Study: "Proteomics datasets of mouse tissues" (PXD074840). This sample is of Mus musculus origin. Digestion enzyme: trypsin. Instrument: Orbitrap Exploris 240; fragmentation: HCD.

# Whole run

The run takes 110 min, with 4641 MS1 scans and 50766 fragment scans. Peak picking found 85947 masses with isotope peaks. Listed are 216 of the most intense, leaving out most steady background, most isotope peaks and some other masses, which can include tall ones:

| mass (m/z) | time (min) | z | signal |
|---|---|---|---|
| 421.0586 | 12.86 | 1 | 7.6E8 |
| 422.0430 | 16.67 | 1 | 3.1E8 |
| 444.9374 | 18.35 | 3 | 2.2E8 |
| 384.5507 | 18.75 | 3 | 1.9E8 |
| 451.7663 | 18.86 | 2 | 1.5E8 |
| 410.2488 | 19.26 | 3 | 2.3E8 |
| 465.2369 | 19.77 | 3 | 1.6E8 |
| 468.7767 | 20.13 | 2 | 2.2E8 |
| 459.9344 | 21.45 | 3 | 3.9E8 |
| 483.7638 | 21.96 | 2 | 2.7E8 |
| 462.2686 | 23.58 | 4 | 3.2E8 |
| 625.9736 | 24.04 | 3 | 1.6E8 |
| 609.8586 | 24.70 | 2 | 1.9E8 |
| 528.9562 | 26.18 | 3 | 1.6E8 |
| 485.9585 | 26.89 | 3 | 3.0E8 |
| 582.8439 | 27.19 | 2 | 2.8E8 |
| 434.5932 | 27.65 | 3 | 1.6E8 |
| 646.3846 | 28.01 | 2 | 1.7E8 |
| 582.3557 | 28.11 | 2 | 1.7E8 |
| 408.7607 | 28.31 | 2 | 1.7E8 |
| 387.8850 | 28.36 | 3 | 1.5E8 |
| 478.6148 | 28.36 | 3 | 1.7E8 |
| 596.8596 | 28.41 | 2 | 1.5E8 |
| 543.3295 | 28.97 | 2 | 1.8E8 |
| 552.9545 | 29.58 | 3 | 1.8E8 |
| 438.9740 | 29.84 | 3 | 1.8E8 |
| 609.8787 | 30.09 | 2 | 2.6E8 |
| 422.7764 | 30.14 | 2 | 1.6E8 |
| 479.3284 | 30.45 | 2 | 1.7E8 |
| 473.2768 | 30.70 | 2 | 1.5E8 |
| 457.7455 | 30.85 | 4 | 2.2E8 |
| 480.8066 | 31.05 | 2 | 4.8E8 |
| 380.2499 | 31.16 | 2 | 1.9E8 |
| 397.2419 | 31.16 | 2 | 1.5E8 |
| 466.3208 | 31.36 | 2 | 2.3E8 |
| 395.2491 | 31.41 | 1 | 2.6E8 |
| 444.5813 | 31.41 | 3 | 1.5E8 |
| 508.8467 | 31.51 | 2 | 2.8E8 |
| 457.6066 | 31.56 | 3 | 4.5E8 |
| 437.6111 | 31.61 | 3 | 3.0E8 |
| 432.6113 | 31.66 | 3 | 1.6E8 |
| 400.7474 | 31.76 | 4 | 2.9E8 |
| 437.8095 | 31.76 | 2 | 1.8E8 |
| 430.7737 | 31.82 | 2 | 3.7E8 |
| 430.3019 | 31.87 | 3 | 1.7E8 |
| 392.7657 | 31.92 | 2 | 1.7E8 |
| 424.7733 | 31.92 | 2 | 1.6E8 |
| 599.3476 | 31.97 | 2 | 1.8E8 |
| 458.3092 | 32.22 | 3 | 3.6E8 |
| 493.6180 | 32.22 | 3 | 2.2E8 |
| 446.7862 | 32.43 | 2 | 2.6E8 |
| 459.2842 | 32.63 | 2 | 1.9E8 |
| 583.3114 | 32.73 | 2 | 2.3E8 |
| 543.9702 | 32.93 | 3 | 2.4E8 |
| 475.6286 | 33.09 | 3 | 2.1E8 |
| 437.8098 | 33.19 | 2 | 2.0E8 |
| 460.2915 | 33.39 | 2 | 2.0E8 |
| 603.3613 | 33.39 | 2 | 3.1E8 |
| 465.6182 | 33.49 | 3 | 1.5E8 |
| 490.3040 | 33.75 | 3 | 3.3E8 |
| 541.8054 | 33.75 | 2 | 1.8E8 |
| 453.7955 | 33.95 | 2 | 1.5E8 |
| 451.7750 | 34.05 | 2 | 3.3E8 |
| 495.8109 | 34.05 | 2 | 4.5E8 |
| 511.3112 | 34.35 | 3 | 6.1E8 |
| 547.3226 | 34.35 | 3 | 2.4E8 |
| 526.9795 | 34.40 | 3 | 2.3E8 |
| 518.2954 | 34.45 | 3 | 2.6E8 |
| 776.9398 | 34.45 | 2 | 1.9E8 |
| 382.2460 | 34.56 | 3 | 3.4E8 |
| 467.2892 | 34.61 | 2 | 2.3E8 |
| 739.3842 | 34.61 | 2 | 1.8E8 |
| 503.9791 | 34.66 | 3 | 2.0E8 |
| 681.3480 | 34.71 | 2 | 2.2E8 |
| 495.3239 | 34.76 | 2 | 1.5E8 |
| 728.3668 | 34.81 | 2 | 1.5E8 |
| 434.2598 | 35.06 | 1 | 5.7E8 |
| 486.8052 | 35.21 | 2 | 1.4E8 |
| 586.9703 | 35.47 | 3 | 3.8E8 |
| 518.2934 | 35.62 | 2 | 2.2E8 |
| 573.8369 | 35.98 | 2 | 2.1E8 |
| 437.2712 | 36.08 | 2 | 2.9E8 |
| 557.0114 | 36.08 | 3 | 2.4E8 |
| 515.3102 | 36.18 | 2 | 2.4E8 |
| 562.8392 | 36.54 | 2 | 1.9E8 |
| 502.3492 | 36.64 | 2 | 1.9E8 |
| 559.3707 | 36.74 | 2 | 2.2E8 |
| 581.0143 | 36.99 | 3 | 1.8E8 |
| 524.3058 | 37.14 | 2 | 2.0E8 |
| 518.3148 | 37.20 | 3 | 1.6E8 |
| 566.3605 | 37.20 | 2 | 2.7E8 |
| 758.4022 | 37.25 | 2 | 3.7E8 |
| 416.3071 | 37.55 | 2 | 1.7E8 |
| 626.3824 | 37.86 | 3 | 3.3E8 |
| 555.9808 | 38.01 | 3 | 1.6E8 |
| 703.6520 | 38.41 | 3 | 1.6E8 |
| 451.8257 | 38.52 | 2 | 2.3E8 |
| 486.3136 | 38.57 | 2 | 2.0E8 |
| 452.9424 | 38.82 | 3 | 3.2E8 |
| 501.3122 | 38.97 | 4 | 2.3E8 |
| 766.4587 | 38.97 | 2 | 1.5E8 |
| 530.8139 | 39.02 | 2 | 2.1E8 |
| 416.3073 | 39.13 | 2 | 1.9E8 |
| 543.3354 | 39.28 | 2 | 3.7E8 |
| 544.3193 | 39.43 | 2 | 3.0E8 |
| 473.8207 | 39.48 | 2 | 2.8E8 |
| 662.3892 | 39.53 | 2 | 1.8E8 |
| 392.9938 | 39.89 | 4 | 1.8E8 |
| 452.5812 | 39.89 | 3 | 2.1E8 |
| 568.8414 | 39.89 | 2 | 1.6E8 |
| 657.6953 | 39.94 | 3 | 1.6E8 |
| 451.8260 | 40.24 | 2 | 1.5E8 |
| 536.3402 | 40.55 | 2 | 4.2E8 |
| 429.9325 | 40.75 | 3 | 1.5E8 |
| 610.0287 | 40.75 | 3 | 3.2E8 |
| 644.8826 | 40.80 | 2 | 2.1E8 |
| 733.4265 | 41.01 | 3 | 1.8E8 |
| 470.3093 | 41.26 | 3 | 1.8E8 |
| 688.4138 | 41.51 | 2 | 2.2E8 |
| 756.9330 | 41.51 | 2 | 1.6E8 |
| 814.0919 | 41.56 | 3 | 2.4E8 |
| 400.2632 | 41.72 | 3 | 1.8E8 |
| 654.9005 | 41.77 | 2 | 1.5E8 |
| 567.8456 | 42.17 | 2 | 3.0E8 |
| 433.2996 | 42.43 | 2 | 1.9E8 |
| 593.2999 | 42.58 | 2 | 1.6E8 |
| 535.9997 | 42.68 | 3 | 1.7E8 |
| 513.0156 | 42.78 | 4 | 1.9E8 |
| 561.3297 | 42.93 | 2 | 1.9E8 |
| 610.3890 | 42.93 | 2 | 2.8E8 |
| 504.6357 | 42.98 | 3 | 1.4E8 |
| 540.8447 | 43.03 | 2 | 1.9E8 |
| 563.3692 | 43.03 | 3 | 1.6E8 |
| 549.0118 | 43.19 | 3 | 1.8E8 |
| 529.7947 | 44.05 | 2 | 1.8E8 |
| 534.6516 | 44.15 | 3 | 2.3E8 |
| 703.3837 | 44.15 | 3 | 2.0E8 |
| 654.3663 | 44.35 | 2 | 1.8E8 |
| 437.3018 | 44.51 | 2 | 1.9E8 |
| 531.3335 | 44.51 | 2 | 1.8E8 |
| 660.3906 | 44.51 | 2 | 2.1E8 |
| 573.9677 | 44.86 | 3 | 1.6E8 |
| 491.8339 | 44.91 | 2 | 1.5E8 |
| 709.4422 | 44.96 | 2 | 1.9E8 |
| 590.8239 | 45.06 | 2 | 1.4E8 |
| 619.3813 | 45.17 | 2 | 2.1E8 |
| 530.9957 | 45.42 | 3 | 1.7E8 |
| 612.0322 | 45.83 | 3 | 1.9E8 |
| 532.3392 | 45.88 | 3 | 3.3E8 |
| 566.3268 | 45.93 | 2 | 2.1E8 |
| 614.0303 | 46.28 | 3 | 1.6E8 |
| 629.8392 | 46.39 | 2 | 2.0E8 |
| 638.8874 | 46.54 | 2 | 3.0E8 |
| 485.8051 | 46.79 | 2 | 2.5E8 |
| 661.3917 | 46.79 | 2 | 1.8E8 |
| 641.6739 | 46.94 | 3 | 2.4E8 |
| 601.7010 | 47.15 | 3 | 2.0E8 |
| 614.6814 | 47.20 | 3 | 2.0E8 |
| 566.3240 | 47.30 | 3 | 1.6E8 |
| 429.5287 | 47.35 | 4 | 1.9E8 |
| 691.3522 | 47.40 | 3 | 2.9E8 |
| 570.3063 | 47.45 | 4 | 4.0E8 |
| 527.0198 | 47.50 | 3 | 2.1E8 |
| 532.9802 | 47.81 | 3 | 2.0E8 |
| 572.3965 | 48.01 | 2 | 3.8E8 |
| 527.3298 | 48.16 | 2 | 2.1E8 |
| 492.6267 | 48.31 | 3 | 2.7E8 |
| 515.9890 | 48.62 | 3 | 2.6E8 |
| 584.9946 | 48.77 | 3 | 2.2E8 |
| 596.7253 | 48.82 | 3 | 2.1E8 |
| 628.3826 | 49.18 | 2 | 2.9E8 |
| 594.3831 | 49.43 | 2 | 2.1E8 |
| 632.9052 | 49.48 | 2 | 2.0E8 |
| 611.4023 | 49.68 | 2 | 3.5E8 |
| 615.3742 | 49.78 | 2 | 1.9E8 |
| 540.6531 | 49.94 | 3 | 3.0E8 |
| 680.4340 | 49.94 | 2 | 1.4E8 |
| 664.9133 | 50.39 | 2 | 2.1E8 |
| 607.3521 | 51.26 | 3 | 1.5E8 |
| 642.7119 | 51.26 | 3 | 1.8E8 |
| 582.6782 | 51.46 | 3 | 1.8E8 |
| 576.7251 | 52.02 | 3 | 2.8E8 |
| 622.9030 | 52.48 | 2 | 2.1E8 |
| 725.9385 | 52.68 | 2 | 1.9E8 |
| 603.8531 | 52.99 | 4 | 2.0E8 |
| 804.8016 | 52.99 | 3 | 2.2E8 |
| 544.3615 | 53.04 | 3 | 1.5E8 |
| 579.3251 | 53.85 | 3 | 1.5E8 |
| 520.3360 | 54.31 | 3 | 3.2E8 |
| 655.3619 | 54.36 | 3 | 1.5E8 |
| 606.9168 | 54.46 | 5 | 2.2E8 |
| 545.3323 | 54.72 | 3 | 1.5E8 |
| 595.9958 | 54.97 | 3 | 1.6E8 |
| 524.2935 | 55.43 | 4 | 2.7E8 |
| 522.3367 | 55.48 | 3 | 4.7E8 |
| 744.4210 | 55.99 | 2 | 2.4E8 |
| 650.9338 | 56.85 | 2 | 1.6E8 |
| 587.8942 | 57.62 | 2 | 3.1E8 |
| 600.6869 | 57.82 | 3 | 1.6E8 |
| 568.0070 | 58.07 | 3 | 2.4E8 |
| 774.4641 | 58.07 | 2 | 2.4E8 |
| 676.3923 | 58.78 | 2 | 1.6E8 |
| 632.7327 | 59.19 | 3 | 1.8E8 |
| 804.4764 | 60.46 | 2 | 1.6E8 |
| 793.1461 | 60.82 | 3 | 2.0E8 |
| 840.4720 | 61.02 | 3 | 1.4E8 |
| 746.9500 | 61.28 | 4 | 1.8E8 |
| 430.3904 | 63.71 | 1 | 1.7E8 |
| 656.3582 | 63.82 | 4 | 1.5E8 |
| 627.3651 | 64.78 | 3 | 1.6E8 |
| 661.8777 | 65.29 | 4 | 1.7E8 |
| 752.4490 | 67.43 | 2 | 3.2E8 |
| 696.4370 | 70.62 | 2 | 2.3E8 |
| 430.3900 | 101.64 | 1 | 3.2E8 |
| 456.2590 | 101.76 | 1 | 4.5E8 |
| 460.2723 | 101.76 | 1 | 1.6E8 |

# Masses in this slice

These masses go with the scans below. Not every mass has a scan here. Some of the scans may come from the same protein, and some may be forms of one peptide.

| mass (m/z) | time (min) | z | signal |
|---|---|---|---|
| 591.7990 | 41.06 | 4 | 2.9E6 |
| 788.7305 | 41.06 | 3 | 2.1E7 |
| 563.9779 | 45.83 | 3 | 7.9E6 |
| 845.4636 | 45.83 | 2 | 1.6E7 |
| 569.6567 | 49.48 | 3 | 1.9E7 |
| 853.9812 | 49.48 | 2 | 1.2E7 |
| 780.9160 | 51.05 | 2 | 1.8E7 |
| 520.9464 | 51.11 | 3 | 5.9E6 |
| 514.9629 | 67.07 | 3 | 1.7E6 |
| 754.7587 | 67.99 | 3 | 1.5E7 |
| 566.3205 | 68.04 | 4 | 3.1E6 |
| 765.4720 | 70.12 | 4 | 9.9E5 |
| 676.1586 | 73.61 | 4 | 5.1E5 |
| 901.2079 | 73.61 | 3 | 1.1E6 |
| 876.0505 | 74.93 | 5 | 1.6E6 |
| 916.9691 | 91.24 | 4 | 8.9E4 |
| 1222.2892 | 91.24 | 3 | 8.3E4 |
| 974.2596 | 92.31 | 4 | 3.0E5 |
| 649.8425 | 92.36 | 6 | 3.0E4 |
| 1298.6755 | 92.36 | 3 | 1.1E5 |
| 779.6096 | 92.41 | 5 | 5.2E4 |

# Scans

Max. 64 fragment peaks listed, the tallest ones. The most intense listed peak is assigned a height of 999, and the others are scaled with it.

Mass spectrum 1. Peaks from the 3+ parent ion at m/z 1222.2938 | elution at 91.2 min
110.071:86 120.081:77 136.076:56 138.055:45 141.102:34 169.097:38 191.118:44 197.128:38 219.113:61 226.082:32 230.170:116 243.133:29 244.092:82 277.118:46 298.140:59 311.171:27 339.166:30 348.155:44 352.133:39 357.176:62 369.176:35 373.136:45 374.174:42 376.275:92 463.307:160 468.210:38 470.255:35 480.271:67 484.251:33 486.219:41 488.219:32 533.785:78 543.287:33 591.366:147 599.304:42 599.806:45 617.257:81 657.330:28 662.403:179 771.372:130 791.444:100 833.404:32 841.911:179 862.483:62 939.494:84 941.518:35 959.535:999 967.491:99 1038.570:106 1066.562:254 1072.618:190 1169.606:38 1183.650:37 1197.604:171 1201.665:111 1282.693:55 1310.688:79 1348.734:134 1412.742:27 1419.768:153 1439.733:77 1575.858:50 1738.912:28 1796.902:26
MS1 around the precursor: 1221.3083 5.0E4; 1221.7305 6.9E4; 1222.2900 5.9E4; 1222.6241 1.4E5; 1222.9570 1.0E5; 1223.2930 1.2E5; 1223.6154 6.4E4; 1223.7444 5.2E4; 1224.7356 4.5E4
Sequences that fit:
1) SAIRDNNPVVMLENELMYGVAFELPAEAQSK[TMT6plex] - 99%
Source protein: Pyruvate dehydrogenase E1 component subunit beta, mitochondrial (Pdhb, Q9D051)
Interpreted peaks: 959.54 -> y7, 1066.56 -> b10, 1072.62 -> y8, 662.40 -> y4, 841.91 -> b15^2+, 1197.60 -> b11, 463.31 -> y2, 1419.77 -> y11, 591.37 -> y3, 1348.73 -> y10, 771.37 -> b7, 230.17 -> cleaved tag, 1201.67 -> y9, 1038.57 -> a10, 791.44 -> y5, 967.49 -> b9, 376.28 -> y1, 939.49 -> a9, 244.09 -> internal EN, 1310.69 -> b12, 533.79 -> b10^2+, 120.08 -> imm F, 1439.73 -> b13, 480.27 -> y7^2+, 357.18 -> internal LEN, 862.48 -> y6, 219.11 -> internal AF, 298.14 -> internal PAE, 136.08 -> imm Y, 1282.69 -> a12, 1575.86 -> y13, 277.12 -> internal FE, 373.14 -> internal ENE, 599.81 -> b11^2+ iso1, 348.16 -> internal AFE, 191.12 -> internal AF-CO, 374.17 -> internal MLE, 599.30 -> b11^2+, 486.22 -> internal LENE, 352.13 -> internal MYG, 197.13 -> internal PV, 169.10 -> internal PA, 1169.61 -> a11, 1183.65 -> y9-H2O, 941.52 -> y7-H2O, 369.18 -> internal PAEA, 141.10 -> internal PA-CO, 543.29 -> b5, 484.25 -> b9^2+, 226.08 -> internal EN-H2O, 833.40 -> b15-NH3^2+, 488.22 -> internal MLEN, 339.17 -> internal LEN-H2O, 243.13 -> internal LE, 1738.91 -> y14, 657.33 -> b6, 311.17 -> internal NPV

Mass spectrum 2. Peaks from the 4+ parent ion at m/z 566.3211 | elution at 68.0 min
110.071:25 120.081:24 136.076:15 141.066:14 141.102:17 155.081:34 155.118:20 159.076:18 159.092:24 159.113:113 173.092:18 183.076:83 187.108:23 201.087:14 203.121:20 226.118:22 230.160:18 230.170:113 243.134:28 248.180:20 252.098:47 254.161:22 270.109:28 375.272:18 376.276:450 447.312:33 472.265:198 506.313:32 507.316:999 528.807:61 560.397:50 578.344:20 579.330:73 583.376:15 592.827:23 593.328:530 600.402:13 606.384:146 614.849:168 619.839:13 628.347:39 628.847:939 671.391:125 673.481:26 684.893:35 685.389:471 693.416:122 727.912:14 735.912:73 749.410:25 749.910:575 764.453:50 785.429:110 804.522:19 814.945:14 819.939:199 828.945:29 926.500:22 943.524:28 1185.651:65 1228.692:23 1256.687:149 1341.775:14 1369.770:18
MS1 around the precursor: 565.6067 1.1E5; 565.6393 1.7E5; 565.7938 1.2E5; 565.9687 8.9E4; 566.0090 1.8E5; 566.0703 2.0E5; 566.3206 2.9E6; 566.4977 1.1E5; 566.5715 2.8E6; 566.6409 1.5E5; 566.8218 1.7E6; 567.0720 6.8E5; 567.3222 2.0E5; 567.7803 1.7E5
Sequences that fit:
1) [TMT6plex]-TIRPMDIEAIEASVMK[TMT6plex] - 99%
Source protein: Pyruvate dehydrogenase E1 component subunit beta, mitochondrial (Pdhb, Q9D051)
Interpreted peaks: 507.32 -> y2, 628.85 -> b9^2+, 749.91 -> b11^2+, 593.33 -> b8^2+, 685.39 -> b10^2+, 376.28 -> y1, 819.94 -> b13-H2O^2+, 472.27 -> b6^2+, 1256.69 -> b9, 606.38 -> y3, 693.42 -> y4, 159.11 -> internal SV-CO, 230.17 -> cleaved tag, 785.43 -> b12^2+, 183.08 -> internal EA-H2O, 1185.65 -> b8, 528.81 -> b7^2+, 764.45 -> y5, 828.95 -> b13^2+, 943.52 -> b6, 243.13 -> internal IE, 1228.69 -> a9, 187.11 -> internal SV, 926.50 -> b6-NH3, 254.16 -> y2^2+, 1369.77 -> b10, 159.08 -> internal AS, 173.09 -> internal EA-CO, 583.38 -> b3-NH3, 1341.78 -> a10, 141.07 -> internal AS-H2O, 201.09 -> internal EA, 600.40 -> b3, 619.84 -> b9-H2O^2+

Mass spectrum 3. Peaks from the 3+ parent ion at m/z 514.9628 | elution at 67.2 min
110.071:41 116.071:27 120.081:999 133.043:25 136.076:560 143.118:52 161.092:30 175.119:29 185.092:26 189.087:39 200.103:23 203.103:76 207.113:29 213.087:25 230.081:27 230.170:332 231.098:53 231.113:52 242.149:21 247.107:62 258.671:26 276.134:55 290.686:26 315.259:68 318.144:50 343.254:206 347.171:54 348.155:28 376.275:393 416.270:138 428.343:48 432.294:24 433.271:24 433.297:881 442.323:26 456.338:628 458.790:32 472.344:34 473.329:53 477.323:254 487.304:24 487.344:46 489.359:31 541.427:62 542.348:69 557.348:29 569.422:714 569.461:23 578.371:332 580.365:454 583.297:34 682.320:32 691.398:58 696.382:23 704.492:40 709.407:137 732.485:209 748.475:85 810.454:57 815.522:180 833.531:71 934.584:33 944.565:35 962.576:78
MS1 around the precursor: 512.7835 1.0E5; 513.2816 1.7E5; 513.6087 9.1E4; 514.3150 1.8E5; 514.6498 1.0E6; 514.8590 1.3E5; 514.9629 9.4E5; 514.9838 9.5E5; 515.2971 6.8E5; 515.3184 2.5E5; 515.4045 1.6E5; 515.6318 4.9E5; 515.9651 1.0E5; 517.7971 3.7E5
Sequences that fit: no reliable match
A peptide near this m/z would explain some peaks: [TMT6plex]-LLIYTEFGK[TMT6plex] [z=3] - 376.28 -> y1, 433.30 -> y2, 456.34 -> b2, 569.42 -> b3, 580.37 -> y3, 709.41 -> y4, 732.49 -> b4, 810.45 -> y5, 833.53 -> b5, 962.58 -> b6

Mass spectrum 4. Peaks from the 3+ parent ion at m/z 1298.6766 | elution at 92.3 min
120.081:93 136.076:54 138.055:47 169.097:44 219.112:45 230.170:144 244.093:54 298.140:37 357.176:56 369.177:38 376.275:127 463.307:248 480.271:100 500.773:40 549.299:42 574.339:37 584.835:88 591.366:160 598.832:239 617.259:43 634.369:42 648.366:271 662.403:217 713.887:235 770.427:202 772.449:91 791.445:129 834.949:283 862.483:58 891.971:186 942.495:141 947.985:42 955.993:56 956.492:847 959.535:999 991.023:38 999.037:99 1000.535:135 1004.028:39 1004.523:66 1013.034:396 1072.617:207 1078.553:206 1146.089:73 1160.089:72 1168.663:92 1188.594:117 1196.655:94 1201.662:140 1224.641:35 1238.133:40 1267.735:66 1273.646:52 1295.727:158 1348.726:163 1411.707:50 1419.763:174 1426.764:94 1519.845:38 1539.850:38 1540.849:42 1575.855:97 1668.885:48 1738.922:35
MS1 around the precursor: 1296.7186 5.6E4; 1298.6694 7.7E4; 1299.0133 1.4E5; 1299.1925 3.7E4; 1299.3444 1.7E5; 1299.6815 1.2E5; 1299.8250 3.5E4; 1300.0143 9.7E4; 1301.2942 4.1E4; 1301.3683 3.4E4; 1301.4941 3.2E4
Relative to scan 1, this peptide measures about 229.15 Da heavier. Recurring here: scan 1's y7, y7^2+, y8, y9, y10, y11, y13 and y14. Moved by the same mass, divided by the ion's charge: that scan's b5 to 772.45, b7 to 1000.54, b9 to 1196.66, b9^2+ to 598.83, b10 to 1295.73.
Sequences that fit:
1) [TMT6plex]-SAIRDNNPVVMLENELMYGVAFELPAEAQSK[TMT6plex] - 99%
Source protein: Pyruvate dehydrogenase E1 component subunit beta, mitochondrial (Pdhb, Q9D051)
Interpreted peaks: 959.54 -> y7, 956.49 -> b15^2+, 1013.03 -> b16^2+, 834.95 -> b13^2+, 648.37 -> b10^2+, 463.31 -> y2, 598.83 -> b9^2+, 713.89 -> b11^2+, 662.40 -> y4, 1072.62 -> y8, 1078.55 -> b17^2+, 770.43 -> b12^2+, 891.97 -> b14^2+, 1419.76 -> y11, 1348.73 -> y10, 591.37 -> y3, 1295.73 -> b10, 230.17 -> cleaved tag, 1201.66 -> y9, 1000.54 -> b7, 791.45 -> y5, 376.28 -> y1, 1188.59 -> b19^2+, 480.27 -> y7^2+, 1575.86 -> y13, 1426.76 -> b11, 1196.66 -> b9, 120.08 -> imm F, 1168.66 -> a9, 772.45 -> b5, 1160.09 -> b18^2+, 1004.52 -> b16-NH3^2+, 1267.74 -> a10, 862.48 -> y6, 357.18 -> internal LEN, 136.08 -> imm Y, 244.09 -> internal EN, 1273.65 -> b21^2+, 1411.71 -> b23^2+, 1668.89 -> b13, 219.11 -> internal AF, 169.10 -> internal PA, 947.99 -> b15-NH3^2+, 1540.85 -> b12 iso1, 549.30 -> b8^2+, 500.77 -> b7^2+, 1238.13 -> b20^2+, 1004.03 -> b16-H2O^2+, 369.18 -> internal PAEA, 1539.85 -> b12, 574.34 -> y3-NH3, 298.14 -> internal PAE, 1738.92 -> y14

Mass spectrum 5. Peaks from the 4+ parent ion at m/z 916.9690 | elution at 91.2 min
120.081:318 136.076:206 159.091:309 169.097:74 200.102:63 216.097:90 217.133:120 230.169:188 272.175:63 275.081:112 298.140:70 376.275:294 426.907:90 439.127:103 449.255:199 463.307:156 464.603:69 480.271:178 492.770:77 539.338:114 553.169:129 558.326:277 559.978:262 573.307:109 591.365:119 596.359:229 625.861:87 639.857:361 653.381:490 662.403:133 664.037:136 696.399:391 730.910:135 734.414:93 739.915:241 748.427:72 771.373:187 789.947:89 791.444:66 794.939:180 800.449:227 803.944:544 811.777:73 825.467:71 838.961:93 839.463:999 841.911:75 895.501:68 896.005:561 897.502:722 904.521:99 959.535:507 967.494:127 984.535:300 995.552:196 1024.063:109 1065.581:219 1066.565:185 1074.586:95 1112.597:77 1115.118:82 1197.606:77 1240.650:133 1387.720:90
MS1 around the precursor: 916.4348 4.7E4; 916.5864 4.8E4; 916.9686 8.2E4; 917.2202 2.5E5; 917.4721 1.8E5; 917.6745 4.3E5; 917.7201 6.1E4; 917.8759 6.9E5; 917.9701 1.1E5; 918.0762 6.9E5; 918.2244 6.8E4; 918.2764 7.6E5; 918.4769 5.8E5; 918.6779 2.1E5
The same neutral mass as scan 1, at another charge and at about the same time. Shared peaks include that scan's b15^2+, y1, y2, y3, y4, y5, y7 and y7^2+.
Sequences that fit:
1) SAIRDNNPVVMLENELMYGVAFELPAEAQSK[TMT6plex] - 90%
Source protein: Pyruvate dehydrogenase E1 component subunit beta, mitochondrial (Pdhb, Q9D051)
Interpreted peaks: 959.54 -> y7, 120.08 -> imm F, 376.28 -> y1, 136.08 -> imm Y, 230.17 -> cleaved tag, 771.37 -> b7, 1066.57 -> b10, 480.27 -> y7^2+, 463.31 -> y2, 662.40 -> y4, 967.49 -> b9, 591.37 -> y3, 1197.61 -> b11, 841.91 -> b15^2+, 298.14 -> internal PAE, 791.44 -> y5

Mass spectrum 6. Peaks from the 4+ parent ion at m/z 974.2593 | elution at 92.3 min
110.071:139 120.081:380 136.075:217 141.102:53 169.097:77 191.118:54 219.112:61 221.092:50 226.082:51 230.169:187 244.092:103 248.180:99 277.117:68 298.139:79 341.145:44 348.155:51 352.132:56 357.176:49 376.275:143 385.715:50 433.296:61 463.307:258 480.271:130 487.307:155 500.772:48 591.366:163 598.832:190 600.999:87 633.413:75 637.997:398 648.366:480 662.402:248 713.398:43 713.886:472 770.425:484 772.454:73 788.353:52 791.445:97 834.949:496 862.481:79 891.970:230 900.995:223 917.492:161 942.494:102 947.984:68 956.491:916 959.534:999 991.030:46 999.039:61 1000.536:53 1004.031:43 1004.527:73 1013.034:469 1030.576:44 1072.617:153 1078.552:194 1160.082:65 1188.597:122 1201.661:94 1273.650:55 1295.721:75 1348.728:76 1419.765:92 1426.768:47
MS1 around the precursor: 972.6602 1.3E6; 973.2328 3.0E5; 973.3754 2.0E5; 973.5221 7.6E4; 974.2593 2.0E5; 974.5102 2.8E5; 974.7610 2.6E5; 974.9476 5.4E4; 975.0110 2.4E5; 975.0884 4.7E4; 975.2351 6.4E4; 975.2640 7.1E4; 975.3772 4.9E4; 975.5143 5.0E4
The same neutral mass as scan 4, at another charge and at about the same time. The peaks in common include scan 4's y5, y6, y7, y7^2+, y8, y9, y10 and y11.
Sequences that fit:
1) [TMT6plex]-SAIRDNNPVVMLENELMYGVAFELPAEAQSK[TMT6plex] - 99%
Source protein: Pyruvate dehydrogenase E1 component subunit beta, mitochondrial (Pdhb, Q9D051)
Interpreted peaks: 959.53 -> y7, 956.49 -> b15^2+, 834.95 -> b13^2+, 770.43 -> b12^2+, 648.37 -> b10^2+, 713.89 -> b11^2+, 1013.03 -> b16^2+, 120.08 -> imm F, 463.31 -> y2, 662.40 -> y4, 891.97 -> b14^2+, 136.08 -> imm Y, 1078.55 -> b17^2+, 598.83 -> b9^2+, 230.17 -> cleaved tag, 591.37 -> y3, 1072.62 -> y8, 376.28 -> y1, 480.27 -> y7^2+, 1188.60 -> b19^2+, 244.09 -> internal EN, 791.45 -> y5, 1201.66 -> y9, 1419.77 -> y11, 862.48 -> y6, 298.14 -> internal PAE, 169.10 -> internal PA, 1348.73 -> y10, 1295.72 -> b10, 1004.53 -> b16-NH3^2+, 772.45 -> b5, 947.98 -> b15-NH3^2+, 277.12 -> internal FE, 1160.08 -> b18^2+, 219.11 -> internal AF, 352.13 -> internal MYG, 1273.65 -> b21^2+, 191.12 -> internal AF-CO, 141.10 -> internal PA-CO, 1000.54 -> b7, 348.16 -> internal AFE, 226.08 -> internal EN-H2O, 221.09 -> internal YG, 357.18 -> internal LEN, 500.77 -> b7^2+, 1426.77 -> b11, 1004.03 -> b16-H2O^2+

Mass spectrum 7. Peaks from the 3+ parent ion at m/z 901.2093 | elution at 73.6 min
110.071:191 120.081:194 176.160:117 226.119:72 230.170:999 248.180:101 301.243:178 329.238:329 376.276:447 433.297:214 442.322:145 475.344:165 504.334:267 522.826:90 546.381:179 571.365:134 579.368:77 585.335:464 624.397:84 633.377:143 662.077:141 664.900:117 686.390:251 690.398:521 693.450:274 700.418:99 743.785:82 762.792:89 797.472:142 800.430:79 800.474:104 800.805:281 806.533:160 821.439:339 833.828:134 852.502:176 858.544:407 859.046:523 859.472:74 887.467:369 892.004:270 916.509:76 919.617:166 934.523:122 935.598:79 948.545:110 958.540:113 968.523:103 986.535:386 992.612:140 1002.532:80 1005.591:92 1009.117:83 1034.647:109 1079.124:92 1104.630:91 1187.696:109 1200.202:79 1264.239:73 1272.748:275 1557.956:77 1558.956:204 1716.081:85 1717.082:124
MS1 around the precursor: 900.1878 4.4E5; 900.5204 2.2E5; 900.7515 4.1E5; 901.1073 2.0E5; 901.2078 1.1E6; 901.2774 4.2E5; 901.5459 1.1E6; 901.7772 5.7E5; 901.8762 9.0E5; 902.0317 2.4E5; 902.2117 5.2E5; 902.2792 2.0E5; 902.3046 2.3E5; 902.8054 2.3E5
Sequences that fit:
1) [TMT6plex]-VLEDNSVPQVK[TMT6plex]DIIFAVK[TMT6plex] - 99%
Source protein: Pyruvate dehydrogenase E1 component subunit beta, mitochondrial (Pdhb, Q9D051)
Interpreted peaks: 230.17 -> cleaved tag, 859.05 -> y11^2+ iso1, 376.28 -> y1, 858.54 -> y11^2+, 986.54 -> b7, 887.47 -> b6, 329.24 -> b1, 693.45 -> y4, 892.00 -> b12^2+, 686.39 -> b4, 120.08 -> imm F, 546.38 -> y3, 301.24 -> a1, 919.62 -> y6, 475.34 -> y2, 806.53 -> y5, 442.32 -> b2, 797.47 -> internal PQVK[TMT6plex]D, 571.37 -> b3, 1717.08 -> y11 iso1, 958.54 -> a7, 948.55 -> b13^2+, 1034.65 -> y7, 968.52 -> b7-H2O, 700.42 -> internal QVK[TMT6plex]D, 1716.08 -> y11, 800.43 -> b5, 859.47 -> a6

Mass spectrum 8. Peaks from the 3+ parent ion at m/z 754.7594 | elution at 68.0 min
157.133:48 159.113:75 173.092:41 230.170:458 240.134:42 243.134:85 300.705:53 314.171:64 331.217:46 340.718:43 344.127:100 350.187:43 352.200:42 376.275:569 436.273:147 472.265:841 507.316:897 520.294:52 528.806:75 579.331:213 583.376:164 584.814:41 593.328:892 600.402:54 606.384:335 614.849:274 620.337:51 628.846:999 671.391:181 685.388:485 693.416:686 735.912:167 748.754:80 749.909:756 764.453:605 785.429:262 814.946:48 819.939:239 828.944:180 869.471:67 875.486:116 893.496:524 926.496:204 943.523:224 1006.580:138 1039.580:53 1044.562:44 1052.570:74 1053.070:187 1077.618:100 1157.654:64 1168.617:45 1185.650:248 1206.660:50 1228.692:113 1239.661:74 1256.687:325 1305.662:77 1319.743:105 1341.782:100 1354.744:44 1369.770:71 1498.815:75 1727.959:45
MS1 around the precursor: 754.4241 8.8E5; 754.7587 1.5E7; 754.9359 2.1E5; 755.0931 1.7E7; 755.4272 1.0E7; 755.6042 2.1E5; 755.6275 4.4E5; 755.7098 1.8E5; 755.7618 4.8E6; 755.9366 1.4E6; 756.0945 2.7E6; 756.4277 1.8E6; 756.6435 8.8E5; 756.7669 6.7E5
The same neutral mass as scan 2, at another charge and at about the same time. The peaks in common include scan 2's b11^2+, b12^2+, b13^2+, y1, y2, y3, y4 and y5.
Sequences that fit:
1) [TMT6plex]-TIRPMDIEAIEASVMK[TMT6plex] - 99%
Source protein: Pyruvate dehydrogenase E1 component subunit beta, mitochondrial (Pdhb, Q9D051)
Interpreted peaks: 628.85 -> b9^2+, 507.32 -> y2, 593.33 -> b8^2+, 472.27 -> b6^2+, 749.91 -> b11^2+, 693.42 -> y4, 764.45 -> y5, 376.28 -> y1, 893.50 -> y6, 685.39 -> b10^2+, 230.17 -> cleaved tag, 606.38 -> y3, 1256.69 -> b9, 785.43 -> b12^2+, 1185.65 -> b8, 819.94 -> b13-H2O^2+, 943.52 -> b6, 926.50 -> b6-NH3, 828.94 -> b13^2+, 583.38 -> b3-NH3, 1006.58 -> y7, 875.49 -> y6-H2O, 1228.69 -> a9, 1319.74 -> y10, 344.13 -> internal PMD, 1341.78 -> a10, 1077.62 -> y8, 243.13 -> internal IE, 748.75 -> parent-H2O^3+, 528.81 -> b7^2+, 1498.82 -> b11, 1239.66 -> b9-NH3, 1369.77 -> b10, 869.47 -> b14-H2O^2+, 1157.65 -> a8, 314.17 -> internal IEA, 600.40 -> b3, 1039.58 -> b7-NH3, 300.71 -> b3^2+, 520.29 -> b7-NH3^2+, 620.34 -> b9-NH3^2+, 1206.66 -> y9, 331.22 -> b1, 1168.62 -> b8-NH3, 340.72 -> b4-NH3^2+, 584.81 -> b8-NH3^2+

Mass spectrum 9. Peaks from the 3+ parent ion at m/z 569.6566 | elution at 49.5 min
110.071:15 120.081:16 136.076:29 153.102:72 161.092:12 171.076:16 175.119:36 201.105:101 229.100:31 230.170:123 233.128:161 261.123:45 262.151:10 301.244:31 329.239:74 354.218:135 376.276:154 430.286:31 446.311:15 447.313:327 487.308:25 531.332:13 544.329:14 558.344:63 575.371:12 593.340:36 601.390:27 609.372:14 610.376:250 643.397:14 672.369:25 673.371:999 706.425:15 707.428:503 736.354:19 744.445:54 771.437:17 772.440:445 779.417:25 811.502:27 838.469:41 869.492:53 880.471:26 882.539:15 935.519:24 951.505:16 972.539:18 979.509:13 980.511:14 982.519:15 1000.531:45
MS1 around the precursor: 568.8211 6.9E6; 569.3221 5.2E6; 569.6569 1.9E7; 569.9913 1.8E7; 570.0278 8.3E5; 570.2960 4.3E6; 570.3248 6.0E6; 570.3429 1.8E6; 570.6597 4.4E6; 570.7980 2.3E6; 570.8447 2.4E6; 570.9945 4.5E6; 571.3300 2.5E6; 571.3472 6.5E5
Sequences that fit:
1) [TMT6plex]-VTGADVPMPYAK[TMT6plex] - 99%
Source protein: Pyruvate dehydrogenase E1 component subunit beta, mitochondrial (Pdhb, Q9D051)
Interpreted peaks: 673.37 -> b5, 707.43 -> y4, 772.44 -> b6, 447.31 -> y2, 610.38 -> y3, 233.13 -> internal PY-CO, 376.28 -> y1, 354.22 -> y4^2+, 230.17 -> cleaved tag, 201.11 -> internal PM-CO, 329.24 -> b1, 558.34 -> b4, 744.45 -> a6, 869.49 -> b7, 1000.53 -> b8, 261.12 -> internal PY, 838.47 -> y5, 229.10 -> internal PM, 301.24 -> a1, 430.29 -> b2, 136.08 -> imm Y, 487.31 -> b3, 935.52 -> y6, 972.54 -> a8, 982.52 -> b8-H2O

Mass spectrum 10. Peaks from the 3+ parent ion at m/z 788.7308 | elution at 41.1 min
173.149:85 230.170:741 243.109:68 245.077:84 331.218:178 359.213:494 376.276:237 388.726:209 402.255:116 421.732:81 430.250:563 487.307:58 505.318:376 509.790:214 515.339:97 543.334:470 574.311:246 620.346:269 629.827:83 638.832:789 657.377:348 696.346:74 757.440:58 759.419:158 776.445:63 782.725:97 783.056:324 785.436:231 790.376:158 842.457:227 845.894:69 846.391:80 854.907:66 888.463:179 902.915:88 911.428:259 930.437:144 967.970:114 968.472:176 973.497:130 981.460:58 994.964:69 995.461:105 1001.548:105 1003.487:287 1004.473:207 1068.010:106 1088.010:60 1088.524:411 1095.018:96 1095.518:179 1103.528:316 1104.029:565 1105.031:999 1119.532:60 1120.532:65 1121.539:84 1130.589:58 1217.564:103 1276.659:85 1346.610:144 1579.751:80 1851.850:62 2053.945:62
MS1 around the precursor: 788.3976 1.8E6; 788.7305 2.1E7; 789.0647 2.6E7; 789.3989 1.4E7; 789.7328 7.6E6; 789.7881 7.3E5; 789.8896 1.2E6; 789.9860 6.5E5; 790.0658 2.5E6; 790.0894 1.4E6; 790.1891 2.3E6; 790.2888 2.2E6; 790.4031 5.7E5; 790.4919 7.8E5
Sequences that fit:
1) [TMT6plex]-EAINQGMDEELERDEK[TMT6plex] - 99%
Source protein: Pyruvate dehydrogenase E1 component subunit beta, mitochondrial (Pdhb, Q9D051)
Interpreted peaks: 638.83 -> y8^2+, 230.17 -> cleaved tag, 430.25 -> b2, 359.21 -> b1, 543.33 -> b3, 1088.52 -> b8, 505.32 -> y2, 657.38 -> b4, 783.06 -> parent-NH3^3+, 1003.49 -> y15^2+, 620.35 -> y3, 911.43 -> y13^2+, 574.31 -> y7^2+, 376.28 -> y1, 785.44 -> b5, 842.46 -> b6, 509.79 -> y6^2+, 388.73 -> y4^2+, 888.46 -> y5-NH3, 331.22 -> a1, 968.47 -> y14^2+ iso1, 790.38 -> y11^2+, 759.42 -> y4-NH3, 930.44 -> b14^2+, 1346.61 -> b10, 973.50 -> b7, 402.26 -> a2, 967.97 -> y14^2+, 1001.55 -> y6-NH3, 995.46 -> b15^2+ iso1, 1217.56 -> b9, 515.34 -> a3, 782.73 -> parent-H2O^3+, 902.92 -> y13-NH3^2+, 1276.66 -> y8, 245.08 -> internal DE, 629.83 -> y8-H2O^2+, 1579.75 -> y11, 846.39 -> y12-NH3^2+ iso1, 696.35 -> y9^2+, 994.96 -> b15^2+, 845.89 -> y12-NH3^2+, 243.11 -> internal NQ, 776.45 -> y4, 757.44 -> a5, 487.31 -> y2-H2O, 1130.59 -> y7-NH3

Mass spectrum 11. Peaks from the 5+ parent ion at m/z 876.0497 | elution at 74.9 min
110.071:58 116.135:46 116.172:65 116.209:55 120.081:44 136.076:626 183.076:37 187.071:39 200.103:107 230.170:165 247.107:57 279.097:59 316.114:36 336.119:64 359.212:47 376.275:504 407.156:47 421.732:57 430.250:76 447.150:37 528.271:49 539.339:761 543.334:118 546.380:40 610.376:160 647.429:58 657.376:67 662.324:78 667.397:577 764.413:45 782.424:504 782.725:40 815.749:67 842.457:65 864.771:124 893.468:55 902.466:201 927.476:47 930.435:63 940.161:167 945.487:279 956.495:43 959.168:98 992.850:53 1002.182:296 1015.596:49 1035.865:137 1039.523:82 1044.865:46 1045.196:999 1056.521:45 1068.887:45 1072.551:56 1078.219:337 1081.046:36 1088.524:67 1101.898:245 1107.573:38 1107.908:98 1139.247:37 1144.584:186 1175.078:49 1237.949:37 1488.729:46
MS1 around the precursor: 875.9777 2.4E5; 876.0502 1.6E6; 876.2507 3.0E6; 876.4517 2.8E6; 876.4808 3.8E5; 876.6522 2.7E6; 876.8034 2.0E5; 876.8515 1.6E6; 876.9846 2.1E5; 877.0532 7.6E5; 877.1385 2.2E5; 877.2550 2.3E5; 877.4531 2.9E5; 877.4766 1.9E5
Relative to scan 10, this peptide measures about 2012.04 Da heavier. The peaks in common include scan 10's b1, b2, b3, b4, b6, b8, b14^2+ and y1.
Sequences that fit:
1) [TMT6plex]-EAINQGMDEELERDEK[TMT6plex]VFLLGEEVAQYDGAYK[TMT6plex] - 99%
Source protein: Pyruvate dehydrogenase E1 component subunit beta, mitochondrial (Pdhb, Q9D051)
Interpreted peaks: 1045.20 -> b23^3+, 539.34 -> y2, 136.08 -> imm Y, 667.40 -> y4, 376.28 -> y1, 782.42 -> y5, 1078.22 -> b24^3+, 1002.18 -> b22^3+, 945.49 -> y6, 1101.90 -> b25^3+, 902.47 -> b19^3+, 1144.58 -> y8, 940.16 -> b20^3+, 230.17 -> cleaved tag, 610.38 -> y3, 864.77 -> b18^3+, 543.33 -> b3, 200.10 -> internal AQ, 959.17 -> b21^3+, 430.25 -> b2, 1088.52 -> b8, 815.75 -> b17^3+, 657.38 -> b4, 842.46 -> b6, 336.12 -> internal YDG, 930.44 -> b14^2+, 279.10 -> internal YD, 528.27 -> y7-H2O^2+, 927.48 -> y6-H2O, 359.21 -> b1, 407.16 -> internal QYD, 1056.52 -> y7-NH3, 764.41 -> y5-H2O, 120.08 -> imm F, 782.73 -> b16^3+, 187.07 -> internal GE, 316.11 -> internal GEE

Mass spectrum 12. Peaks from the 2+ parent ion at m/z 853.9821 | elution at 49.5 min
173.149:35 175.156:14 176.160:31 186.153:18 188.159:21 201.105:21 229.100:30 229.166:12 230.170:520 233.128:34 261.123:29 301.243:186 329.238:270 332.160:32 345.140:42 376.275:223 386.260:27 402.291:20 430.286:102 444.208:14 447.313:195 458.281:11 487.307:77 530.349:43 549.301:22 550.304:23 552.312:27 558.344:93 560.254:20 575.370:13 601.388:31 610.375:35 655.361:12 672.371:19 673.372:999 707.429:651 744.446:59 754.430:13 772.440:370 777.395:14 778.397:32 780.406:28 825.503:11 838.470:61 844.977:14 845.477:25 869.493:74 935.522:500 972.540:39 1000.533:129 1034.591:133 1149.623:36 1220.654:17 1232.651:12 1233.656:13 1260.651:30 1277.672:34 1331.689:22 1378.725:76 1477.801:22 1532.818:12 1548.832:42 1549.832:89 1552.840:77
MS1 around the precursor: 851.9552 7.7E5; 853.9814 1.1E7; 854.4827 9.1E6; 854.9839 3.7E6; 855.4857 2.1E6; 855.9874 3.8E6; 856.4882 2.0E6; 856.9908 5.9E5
The same neutral mass as scan 9, at another charge and at about the same time. The peaks in common include scan 9's b7, b8, y1, y2, y3, y4, y5 and y6.
Sequences that fit:
1) [TMT6plex]-VTGADVPMPYAK[TMT6plex] - 99%
Source protein: Pyruvate dehydrogenase E1 component subunit beta, mitochondrial (Pdhb, Q9D051)
Interpreted peaks: 673.37 -> b5, 707.43 -> y4, 230.17 -> cleaved tag, 935.52 -> y6, 772.44 -> b6, 329.24 -> b1, 376.28 -> y1, 447.31 -> y2, 301.24 -> a1, 1034.59 -> y7, 1000.53 -> b8, 430.29 -> b2, 558.34 -> b4, 487.31 -> b3, 1378.73 -> y11, 869.49 -> b7, 838.47 -> y5, 744.45 -> a6, 530.35 -> a4, 345.14 -> internal TGAD, 972.54 -> a8, 1149.62 -> y8, 610.38 -> y3, 233.13 -> internal PY-CO, 1277.67 -> y10, 332.16 -> internal PYA, 229.10 -> internal PM, 1260.65 -> b10, 261.12 -> internal PY, 845.48 -> parent-H2O^2+ iso1, 1331.69 -> b11, 201.11 -> internal PM-CO, 560.25 -> internal PMPYA, 402.29 -> a2, 1220.65 -> y9, 844.98 -> parent-H2O^2+, 1233.66 -> a10 iso1, 754.43 -> b6-H2O, 655.36 -> b5-H2O, 1232.65 -> a10

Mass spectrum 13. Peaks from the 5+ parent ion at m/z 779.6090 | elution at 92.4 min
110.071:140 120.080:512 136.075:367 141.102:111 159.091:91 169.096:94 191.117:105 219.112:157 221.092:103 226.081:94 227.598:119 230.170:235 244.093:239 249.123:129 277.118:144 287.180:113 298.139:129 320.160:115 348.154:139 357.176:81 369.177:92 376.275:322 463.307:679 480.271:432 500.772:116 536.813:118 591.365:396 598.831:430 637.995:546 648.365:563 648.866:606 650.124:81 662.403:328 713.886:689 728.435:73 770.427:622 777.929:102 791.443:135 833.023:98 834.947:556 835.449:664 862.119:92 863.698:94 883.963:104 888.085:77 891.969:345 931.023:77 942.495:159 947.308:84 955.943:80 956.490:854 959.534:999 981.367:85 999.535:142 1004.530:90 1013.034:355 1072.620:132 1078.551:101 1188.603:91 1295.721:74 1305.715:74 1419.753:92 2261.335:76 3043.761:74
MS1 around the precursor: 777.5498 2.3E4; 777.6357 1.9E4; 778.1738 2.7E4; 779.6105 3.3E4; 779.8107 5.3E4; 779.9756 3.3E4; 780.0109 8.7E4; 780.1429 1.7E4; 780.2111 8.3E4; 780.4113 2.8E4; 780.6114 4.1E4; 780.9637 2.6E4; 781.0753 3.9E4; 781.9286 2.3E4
The same neutral mass as scan 6, at another charge and at about the same time. The peaks in common include that scan's y2, y3, y4, y5, y7, y7^2+, y8 and y11.
Sequences that fit:
1) [TMT6plex]-SAIRDNNPVVMLENELMYGVAFELPAEAQSK[TMT6plex] - 99%
Source protein: Pyruvate dehydrogenase E1 component subunit beta, mitochondrial (Pdhb, Q9D051)
Interpreted peaks: 959.53 -> y7, 956.49 -> b15^2+, 713.89 -> b11^2+, 463.31 -> y2, 835.45 -> b13^2+ iso1, 770.43 -> b12^2+, 648.87 -> b10^2+ iso1, 648.37 -> b10^2+, 834.95 -> b13^2+, 120.08 -> imm F, 480.27 -> y7^2+, 598.83 -> b9^2+, 591.37 -> y3, 136.08 -> imm Y, 1013.03 -> b16^2+, 891.97 -> b14^2+, 662.40 -> y4, 376.28 -> y1, 244.09 -> internal EN, 230.17 -> cleaved tag, 219.11 -> internal AF, 277.12 -> internal FE, 348.15 -> internal AFE, 791.44 -> y5, 1072.62 -> y8, 298.14 -> internal PAE, 249.12 -> internal FE-CO, 536.81 -> y8^2+, 500.77 -> b7^2+, 320.16 -> internal YGV, 287.18 -> y3-H2O^2+, 141.10 -> internal PA-CO, 191.12 -> internal AF-CO, 221.09 -> internal YG, 1078.55 -> b17^2+, 226.08 -> internal EN-H2O, 169.10 -> internal PA, 369.18 -> internal PAEA, 1419.75 -> y11, 1188.60 -> b19^2+, 357.18 -> internal LEN, 1295.72 -> b10

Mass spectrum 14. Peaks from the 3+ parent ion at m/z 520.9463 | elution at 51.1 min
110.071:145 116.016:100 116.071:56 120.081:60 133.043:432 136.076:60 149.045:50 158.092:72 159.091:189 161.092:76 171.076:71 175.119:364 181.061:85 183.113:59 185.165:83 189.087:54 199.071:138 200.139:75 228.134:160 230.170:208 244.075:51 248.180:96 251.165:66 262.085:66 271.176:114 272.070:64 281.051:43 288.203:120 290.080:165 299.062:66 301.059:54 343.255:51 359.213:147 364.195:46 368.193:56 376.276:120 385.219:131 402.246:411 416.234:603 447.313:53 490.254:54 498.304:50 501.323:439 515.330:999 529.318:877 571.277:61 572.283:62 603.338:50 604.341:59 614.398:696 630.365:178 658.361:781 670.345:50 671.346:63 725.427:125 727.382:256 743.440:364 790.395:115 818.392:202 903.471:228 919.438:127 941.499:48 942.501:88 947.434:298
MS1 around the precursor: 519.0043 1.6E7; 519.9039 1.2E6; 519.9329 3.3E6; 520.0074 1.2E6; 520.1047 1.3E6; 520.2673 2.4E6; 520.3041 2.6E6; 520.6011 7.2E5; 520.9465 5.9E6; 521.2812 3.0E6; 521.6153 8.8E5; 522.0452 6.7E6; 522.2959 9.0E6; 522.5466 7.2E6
Sequences that fit:
1) [TMT6plex]-EGIEC[Carbamidomethyl]EVINLR - 99%
Source protein: Pyruvate dehydrogenase E1 component subunit beta, mitochondrial (Pdhb, Q9D051)
Interpreted peaks: 515.33 -> y4, 529.32 -> b3, 658.36 -> b4, 614.40 -> y5, 416.23 -> b2, 501.32 -> a3, 133.04 -> imm C(cam), 402.25 -> y3, 175.12 -> y1, 743.44 -> y6, 947.43 -> b6, 903.47 -> y7, 230.17 -> cleaved tag, 818.39 -> b5, 630.37 -> a4, 290.08 -> internal EC[Carbamidomethyl], 228.13 -> internal IN, 359.21 -> b1, 385.22 -> y3-NH3, 919.44 -> a6, 725.43 -> y6-H2O, 288.20 -> y2, 790.40 -> a5, 271.18 -> y2-NH3, 200.14 -> internal IN-CO, 158.09 -> y1-NH3, 262.09 -> internal EC[Carbamidomethyl]-CO, 272.07 -> internal EC[Carbamidomethyl]-H2O, 498.30 -> y4-NH3

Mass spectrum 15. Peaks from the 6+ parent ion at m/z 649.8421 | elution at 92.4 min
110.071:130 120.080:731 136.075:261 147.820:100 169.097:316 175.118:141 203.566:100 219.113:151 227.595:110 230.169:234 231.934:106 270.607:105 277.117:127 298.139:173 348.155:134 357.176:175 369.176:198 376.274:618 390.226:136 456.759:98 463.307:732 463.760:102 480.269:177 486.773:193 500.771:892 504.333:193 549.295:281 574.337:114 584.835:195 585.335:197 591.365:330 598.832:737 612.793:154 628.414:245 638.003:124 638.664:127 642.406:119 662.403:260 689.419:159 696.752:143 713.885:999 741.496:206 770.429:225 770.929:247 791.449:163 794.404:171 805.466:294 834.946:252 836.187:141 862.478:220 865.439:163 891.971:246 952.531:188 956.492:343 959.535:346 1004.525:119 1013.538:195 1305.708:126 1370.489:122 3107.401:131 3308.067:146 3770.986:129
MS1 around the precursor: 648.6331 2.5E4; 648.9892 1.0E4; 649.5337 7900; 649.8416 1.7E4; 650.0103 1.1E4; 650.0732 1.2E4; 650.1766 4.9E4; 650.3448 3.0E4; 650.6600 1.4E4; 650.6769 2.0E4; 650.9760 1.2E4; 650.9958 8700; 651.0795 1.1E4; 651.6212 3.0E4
The same neutral mass as scan 13, at another charge and at about the same time. The peaks in common include scan 13's b15^2+, y1, y2, y3, y4, y5, y7 and y7^2+.
Sequences that fit:
1) [TMT6plex]-SAIRDNNPVVMLENELMYGVAFELPAEAQSK[TMT6plex] - 99%
Source protein: Pyruvate dehydrogenase E1 component subunit beta, mitochondrial (Pdhb, Q9D051)
Interpreted peaks: 713.89 -> b11^2+, 500.77 -> b7^2+, 598.83 -> b9^2+, 463.31 -> y2, 120.08 -> imm F, 376.27 -> y1, 959.54 -> y7, 956.49 -> b15^2+, 591.37 -> y3, 169.10 -> internal PA, 549.30 -> b8^2+, 136.08 -> imm Y, 662.40 -> y4, 834.95 -> b13^2+, 770.93 -> b12^2+ iso1, 891.97 -> b14^2+, 230.17 -> cleaved tag, 770.43 -> b12^2+, 862.48 -> y6, 369.18 -> internal PAEA, 480.27 -> y7^2+, 357.18 -> internal LEN, 298.14 -> internal PAE, 791.45 -> y5, 219.11 -> internal AF, 348.16 -> internal AFE, 277.12 -> internal FE, 1004.53 -> b16-NH3^2+, 574.34 -> y3-NH3

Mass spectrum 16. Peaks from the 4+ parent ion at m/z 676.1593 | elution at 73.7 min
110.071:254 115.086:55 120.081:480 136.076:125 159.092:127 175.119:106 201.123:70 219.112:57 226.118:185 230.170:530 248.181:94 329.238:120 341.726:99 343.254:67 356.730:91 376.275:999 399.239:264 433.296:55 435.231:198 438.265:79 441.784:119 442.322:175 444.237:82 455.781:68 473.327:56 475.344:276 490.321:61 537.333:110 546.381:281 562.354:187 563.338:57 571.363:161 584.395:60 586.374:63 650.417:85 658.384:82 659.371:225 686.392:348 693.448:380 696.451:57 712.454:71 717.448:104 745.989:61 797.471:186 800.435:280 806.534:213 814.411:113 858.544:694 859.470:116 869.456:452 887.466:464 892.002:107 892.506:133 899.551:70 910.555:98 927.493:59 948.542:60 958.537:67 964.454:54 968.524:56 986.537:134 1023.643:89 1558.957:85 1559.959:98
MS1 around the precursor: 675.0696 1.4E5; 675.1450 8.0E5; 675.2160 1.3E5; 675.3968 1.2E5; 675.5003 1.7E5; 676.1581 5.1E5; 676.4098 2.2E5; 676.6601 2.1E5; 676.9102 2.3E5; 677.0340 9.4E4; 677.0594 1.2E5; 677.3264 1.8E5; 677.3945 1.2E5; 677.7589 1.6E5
Same neutral mass as scan 7, in a different charge state and at about the same time. Recurring here: scan 7's b12^2+, b13^2+, y1, y2, y3, y4, y5 and y11^2+.
Sequences that fit:
1) [TMT6plex]-VLEDNSVPQVK[TMT6plex]DIIFAVK[TMT6plex] - 99%
Source protein: Pyruvate dehydrogenase E1 component subunit beta, mitochondrial (Pdhb, Q9D051)
Interpreted peaks: 376.28 -> y1, 858.54 -> y11^2+, 230.17 -> cleaved tag, 120.08 -> imm F, 887.47 -> b6, 869.46 -> b6-H2O, 693.45 -> y4, 686.39 -> b4, 546.38 -> y3, 800.44 -> b5, 475.34 -> y2, 806.53 -> y5, 797.47 -> internal PQVK[TMT6plex]D, 226.12 -> internal PQ, 442.32 -> b2, 571.36 -> b3, 986.54 -> b7, 892.51 -> b12^2+ iso1, 329.24 -> b1, 859.47 -> a6, 892.00 -> b12^2+, 910.56 -> internal PQVK[TMT6plex]DI, 958.54 -> a7, 586.37 -> internal K[TMT6plex]DI, 745.99 -> y9^2+, 948.54 -> b13^2+, 696.45 -> y8^2+, 219.11 -> internal FA, 968.52 -> b7-H2O

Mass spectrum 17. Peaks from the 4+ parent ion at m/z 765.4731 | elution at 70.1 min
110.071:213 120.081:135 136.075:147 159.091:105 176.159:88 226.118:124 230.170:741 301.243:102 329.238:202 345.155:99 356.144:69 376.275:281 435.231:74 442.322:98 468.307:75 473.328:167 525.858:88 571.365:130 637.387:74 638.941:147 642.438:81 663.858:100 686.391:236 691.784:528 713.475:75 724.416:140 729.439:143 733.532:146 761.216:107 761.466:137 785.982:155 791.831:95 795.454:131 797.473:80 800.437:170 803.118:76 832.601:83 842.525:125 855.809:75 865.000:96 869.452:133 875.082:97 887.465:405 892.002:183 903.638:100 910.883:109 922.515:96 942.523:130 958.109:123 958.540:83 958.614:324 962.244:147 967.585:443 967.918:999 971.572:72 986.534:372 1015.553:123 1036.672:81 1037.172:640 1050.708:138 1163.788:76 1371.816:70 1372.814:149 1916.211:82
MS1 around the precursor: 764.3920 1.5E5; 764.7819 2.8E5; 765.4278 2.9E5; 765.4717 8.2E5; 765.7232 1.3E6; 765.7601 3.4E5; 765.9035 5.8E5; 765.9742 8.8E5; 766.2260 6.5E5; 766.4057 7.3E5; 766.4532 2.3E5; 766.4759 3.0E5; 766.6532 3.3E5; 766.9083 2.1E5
Relative to scan 16, the neutral mass is about 357.26 Da heavier. The peaks in common include that scan's b2, b3, b4, b5, b6, b7, b12^2+ and y1. Shifted by that mass, divided by the ion's charge: that scan's y2 to 832.60 (y3 here), y3 to 903.64 (y4 here), y4 to 1050.71 (y5 here), y5 to 1163.79 (y6 here), y8^2+ to 875.08 (y9^2+ here).
Sequences that fit:
1) [TMT6plex]-VLEDNSVPQVK[TMT6plex]DIIFAVK[TMT6plex]K[TMT6plex] - 99%
Source protein: Pyruvate dehydrogenase E1 component subunit beta, mitochondrial (Pdhb, Q9D051)
Interpreted peaks: 230.17 -> cleaved tag, 1037.17 -> y12^2+, 691.78 -> y12^3+, 887.47 -> b6, 986.53 -> b7, 376.28 -> y1, 686.39 -> b4, 329.24 -> b1, 892.00 -> b12^2+, 800.44 -> b5, 638.94 -> y7^2+, 733.53 -> y2, 1050.71 -> y5, 761.47 -> parent-NH3^4+ iso1, 120.08 -> imm F, 869.45 -> b6-H2O, 571.37 -> b3, 226.12 -> internal PQ, 910.88 -> y18^3+, 761.22 -> parent-NH3^4+, 301.24 -> a1, 903.64 -> y4, 442.32 -> b2, 875.08 -> y9^2+, 791.83 -> y15^3+, 525.86 -> y5^2+, 832.60 -> y3, 958.54 -> a7, 797.47 -> internal PQVK[TMT6plex]D, 1163.79 -> y6

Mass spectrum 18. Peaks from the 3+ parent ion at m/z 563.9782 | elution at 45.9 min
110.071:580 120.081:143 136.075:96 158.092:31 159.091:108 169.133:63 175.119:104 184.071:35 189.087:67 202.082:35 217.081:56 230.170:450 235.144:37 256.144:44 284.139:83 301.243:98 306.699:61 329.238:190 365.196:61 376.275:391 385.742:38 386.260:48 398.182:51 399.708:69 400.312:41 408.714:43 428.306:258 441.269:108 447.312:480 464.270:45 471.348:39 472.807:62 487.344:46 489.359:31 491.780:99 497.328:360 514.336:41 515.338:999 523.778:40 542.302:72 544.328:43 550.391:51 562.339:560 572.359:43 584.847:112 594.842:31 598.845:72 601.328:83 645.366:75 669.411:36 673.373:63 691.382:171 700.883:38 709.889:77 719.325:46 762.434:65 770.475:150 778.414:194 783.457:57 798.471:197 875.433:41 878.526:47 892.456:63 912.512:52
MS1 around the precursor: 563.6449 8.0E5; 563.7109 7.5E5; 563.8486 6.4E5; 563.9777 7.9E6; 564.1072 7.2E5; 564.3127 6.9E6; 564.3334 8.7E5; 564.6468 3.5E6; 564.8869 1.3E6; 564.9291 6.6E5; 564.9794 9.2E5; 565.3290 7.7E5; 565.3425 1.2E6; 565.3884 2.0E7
Sequences that fit:
1) [TMT6plex]-VVSPWNSEDAK[TMT6plex] - 99%
Source protein: Pyruvate dehydrogenase E1 component subunit beta, mitochondrial (Pdhb, Q9D051)
Interpreted peaks: 515.34 -> b3, 562.34 -> y3, 447.31 -> y2, 230.17 -> cleaved tag, 376.28 -> y1, 497.33 -> b3-H2O, 428.31 -> b2, 798.47 -> b5, 778.41 -> y5, 329.24 -> b1, 691.38 -> y4, 770.48 -> a5, 159.09 -> imm W, 301.24 -> a1, 284.14 -> internal PW, 189.09 -> internal SE-CO, 892.46 -> y6, 673.37 -> y4-H2O, 217.08 -> internal SE, 912.51 -> b6, 398.18 -> internal PWN, 487.34 -> a3, 256.14 -> internal PW-CO, 544.33 -> y3-H2O, 875.43 -> y6-NH3, 400.31 -> a2, 184.07 -> internal NS-H2O, 202.08 -> internal NS

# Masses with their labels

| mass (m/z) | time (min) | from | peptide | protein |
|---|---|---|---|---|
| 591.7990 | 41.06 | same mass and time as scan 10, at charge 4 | [TMT6plex]-EAINQGMDEELERDEK[TMT6plex] | Pdhb |
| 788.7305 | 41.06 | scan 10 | [TMT6plex]-EAINQGMDEELERDEK[TMT6plex] | Pdhb |
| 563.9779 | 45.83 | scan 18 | [TMT6plex]-VVSPWNSEDAK[TMT6plex] | Pdhb |
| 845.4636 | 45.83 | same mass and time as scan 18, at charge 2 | [TMT6plex]-VVSPWNSEDAK[TMT6plex] | Pdhb |
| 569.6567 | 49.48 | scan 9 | [TMT6plex]-VTGADVPMPYAK[TMT6plex] | Pdhb |
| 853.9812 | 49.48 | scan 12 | [TMT6plex]-VTGADVPMPYAK[TMT6plex] | Pdhb |
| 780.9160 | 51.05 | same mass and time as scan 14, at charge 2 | [TMT6plex]-EGIEC[Carbamidomethyl]EVINLR | Pdhb |
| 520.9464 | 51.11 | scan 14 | [TMT6plex]-EGIEC[Carbamidomethyl]EVINLR | Pdhb |
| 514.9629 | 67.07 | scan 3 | unknown | - |
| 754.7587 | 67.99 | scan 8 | [TMT6plex]-TIRPMDIEAIEASVMK[TMT6plex] | Pdhb |
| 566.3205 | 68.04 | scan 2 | [TMT6plex]-TIRPMDIEAIEASVMK[TMT6plex] | Pdhb |
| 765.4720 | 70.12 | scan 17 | [TMT6plex]-VLEDNSVPQVK[TMT6plex]DIIFAVK[TMT6plex]K[TMT6plex] | Pdhb |
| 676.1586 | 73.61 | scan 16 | [TMT6plex]-VLEDNSVPQVK[TMT6plex]DIIFAVK[TMT6plex] | Pdhb |
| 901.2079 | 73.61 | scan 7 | [TMT6plex]-VLEDNSVPQVK[TMT6plex]DIIFAVK[TMT6plex] | Pdhb |
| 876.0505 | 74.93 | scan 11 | [TMT6plex]-EAINQGMDEELERDEK[TMT6plex]VFLLGEEVAQYDGAYK[TMT6plex] | Pdhb |
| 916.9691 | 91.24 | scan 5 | SAIRDNNPVVMLENELMYGVAFELPAEAQSK[TMT6plex] | Pdhb |
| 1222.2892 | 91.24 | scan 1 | SAIRDNNPVVMLENELMYGVAFELPAEAQSK[TMT6plex] | Pdhb |
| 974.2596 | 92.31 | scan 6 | [TMT6plex]-SAIRDNNPVVMLENELMYGVAFELPAEAQSK[TMT6plex] | Pdhb |
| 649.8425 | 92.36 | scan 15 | [TMT6plex]-SAIRDNNPVVMLENELMYGVAFELPAEAQSK[TMT6plex] | Pdhb |
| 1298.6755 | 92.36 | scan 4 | [TMT6plex]-SAIRDNNPVVMLENELMYGVAFELPAEAQSK[TMT6plex] | Pdhb |
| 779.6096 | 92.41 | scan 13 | [TMT6plex]-SAIRDNNPVVMLENELMYGVAFELPAEAQSK[TMT6plex] | Pdhb |

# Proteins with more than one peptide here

- Scans 1, 2, 4, 5, 6, 7, 8, 9, 10, 11, 12, 13, 14, 15, 16, 17 and 18: 9 peptides of Pyruvate dehydrogenase E1 component subunit beta, mitochondrial (Pdhb, Q9D051). These scans cover residues 37-68, 174-184, 189-219, 259-285 and 325-355 of its 359 residues.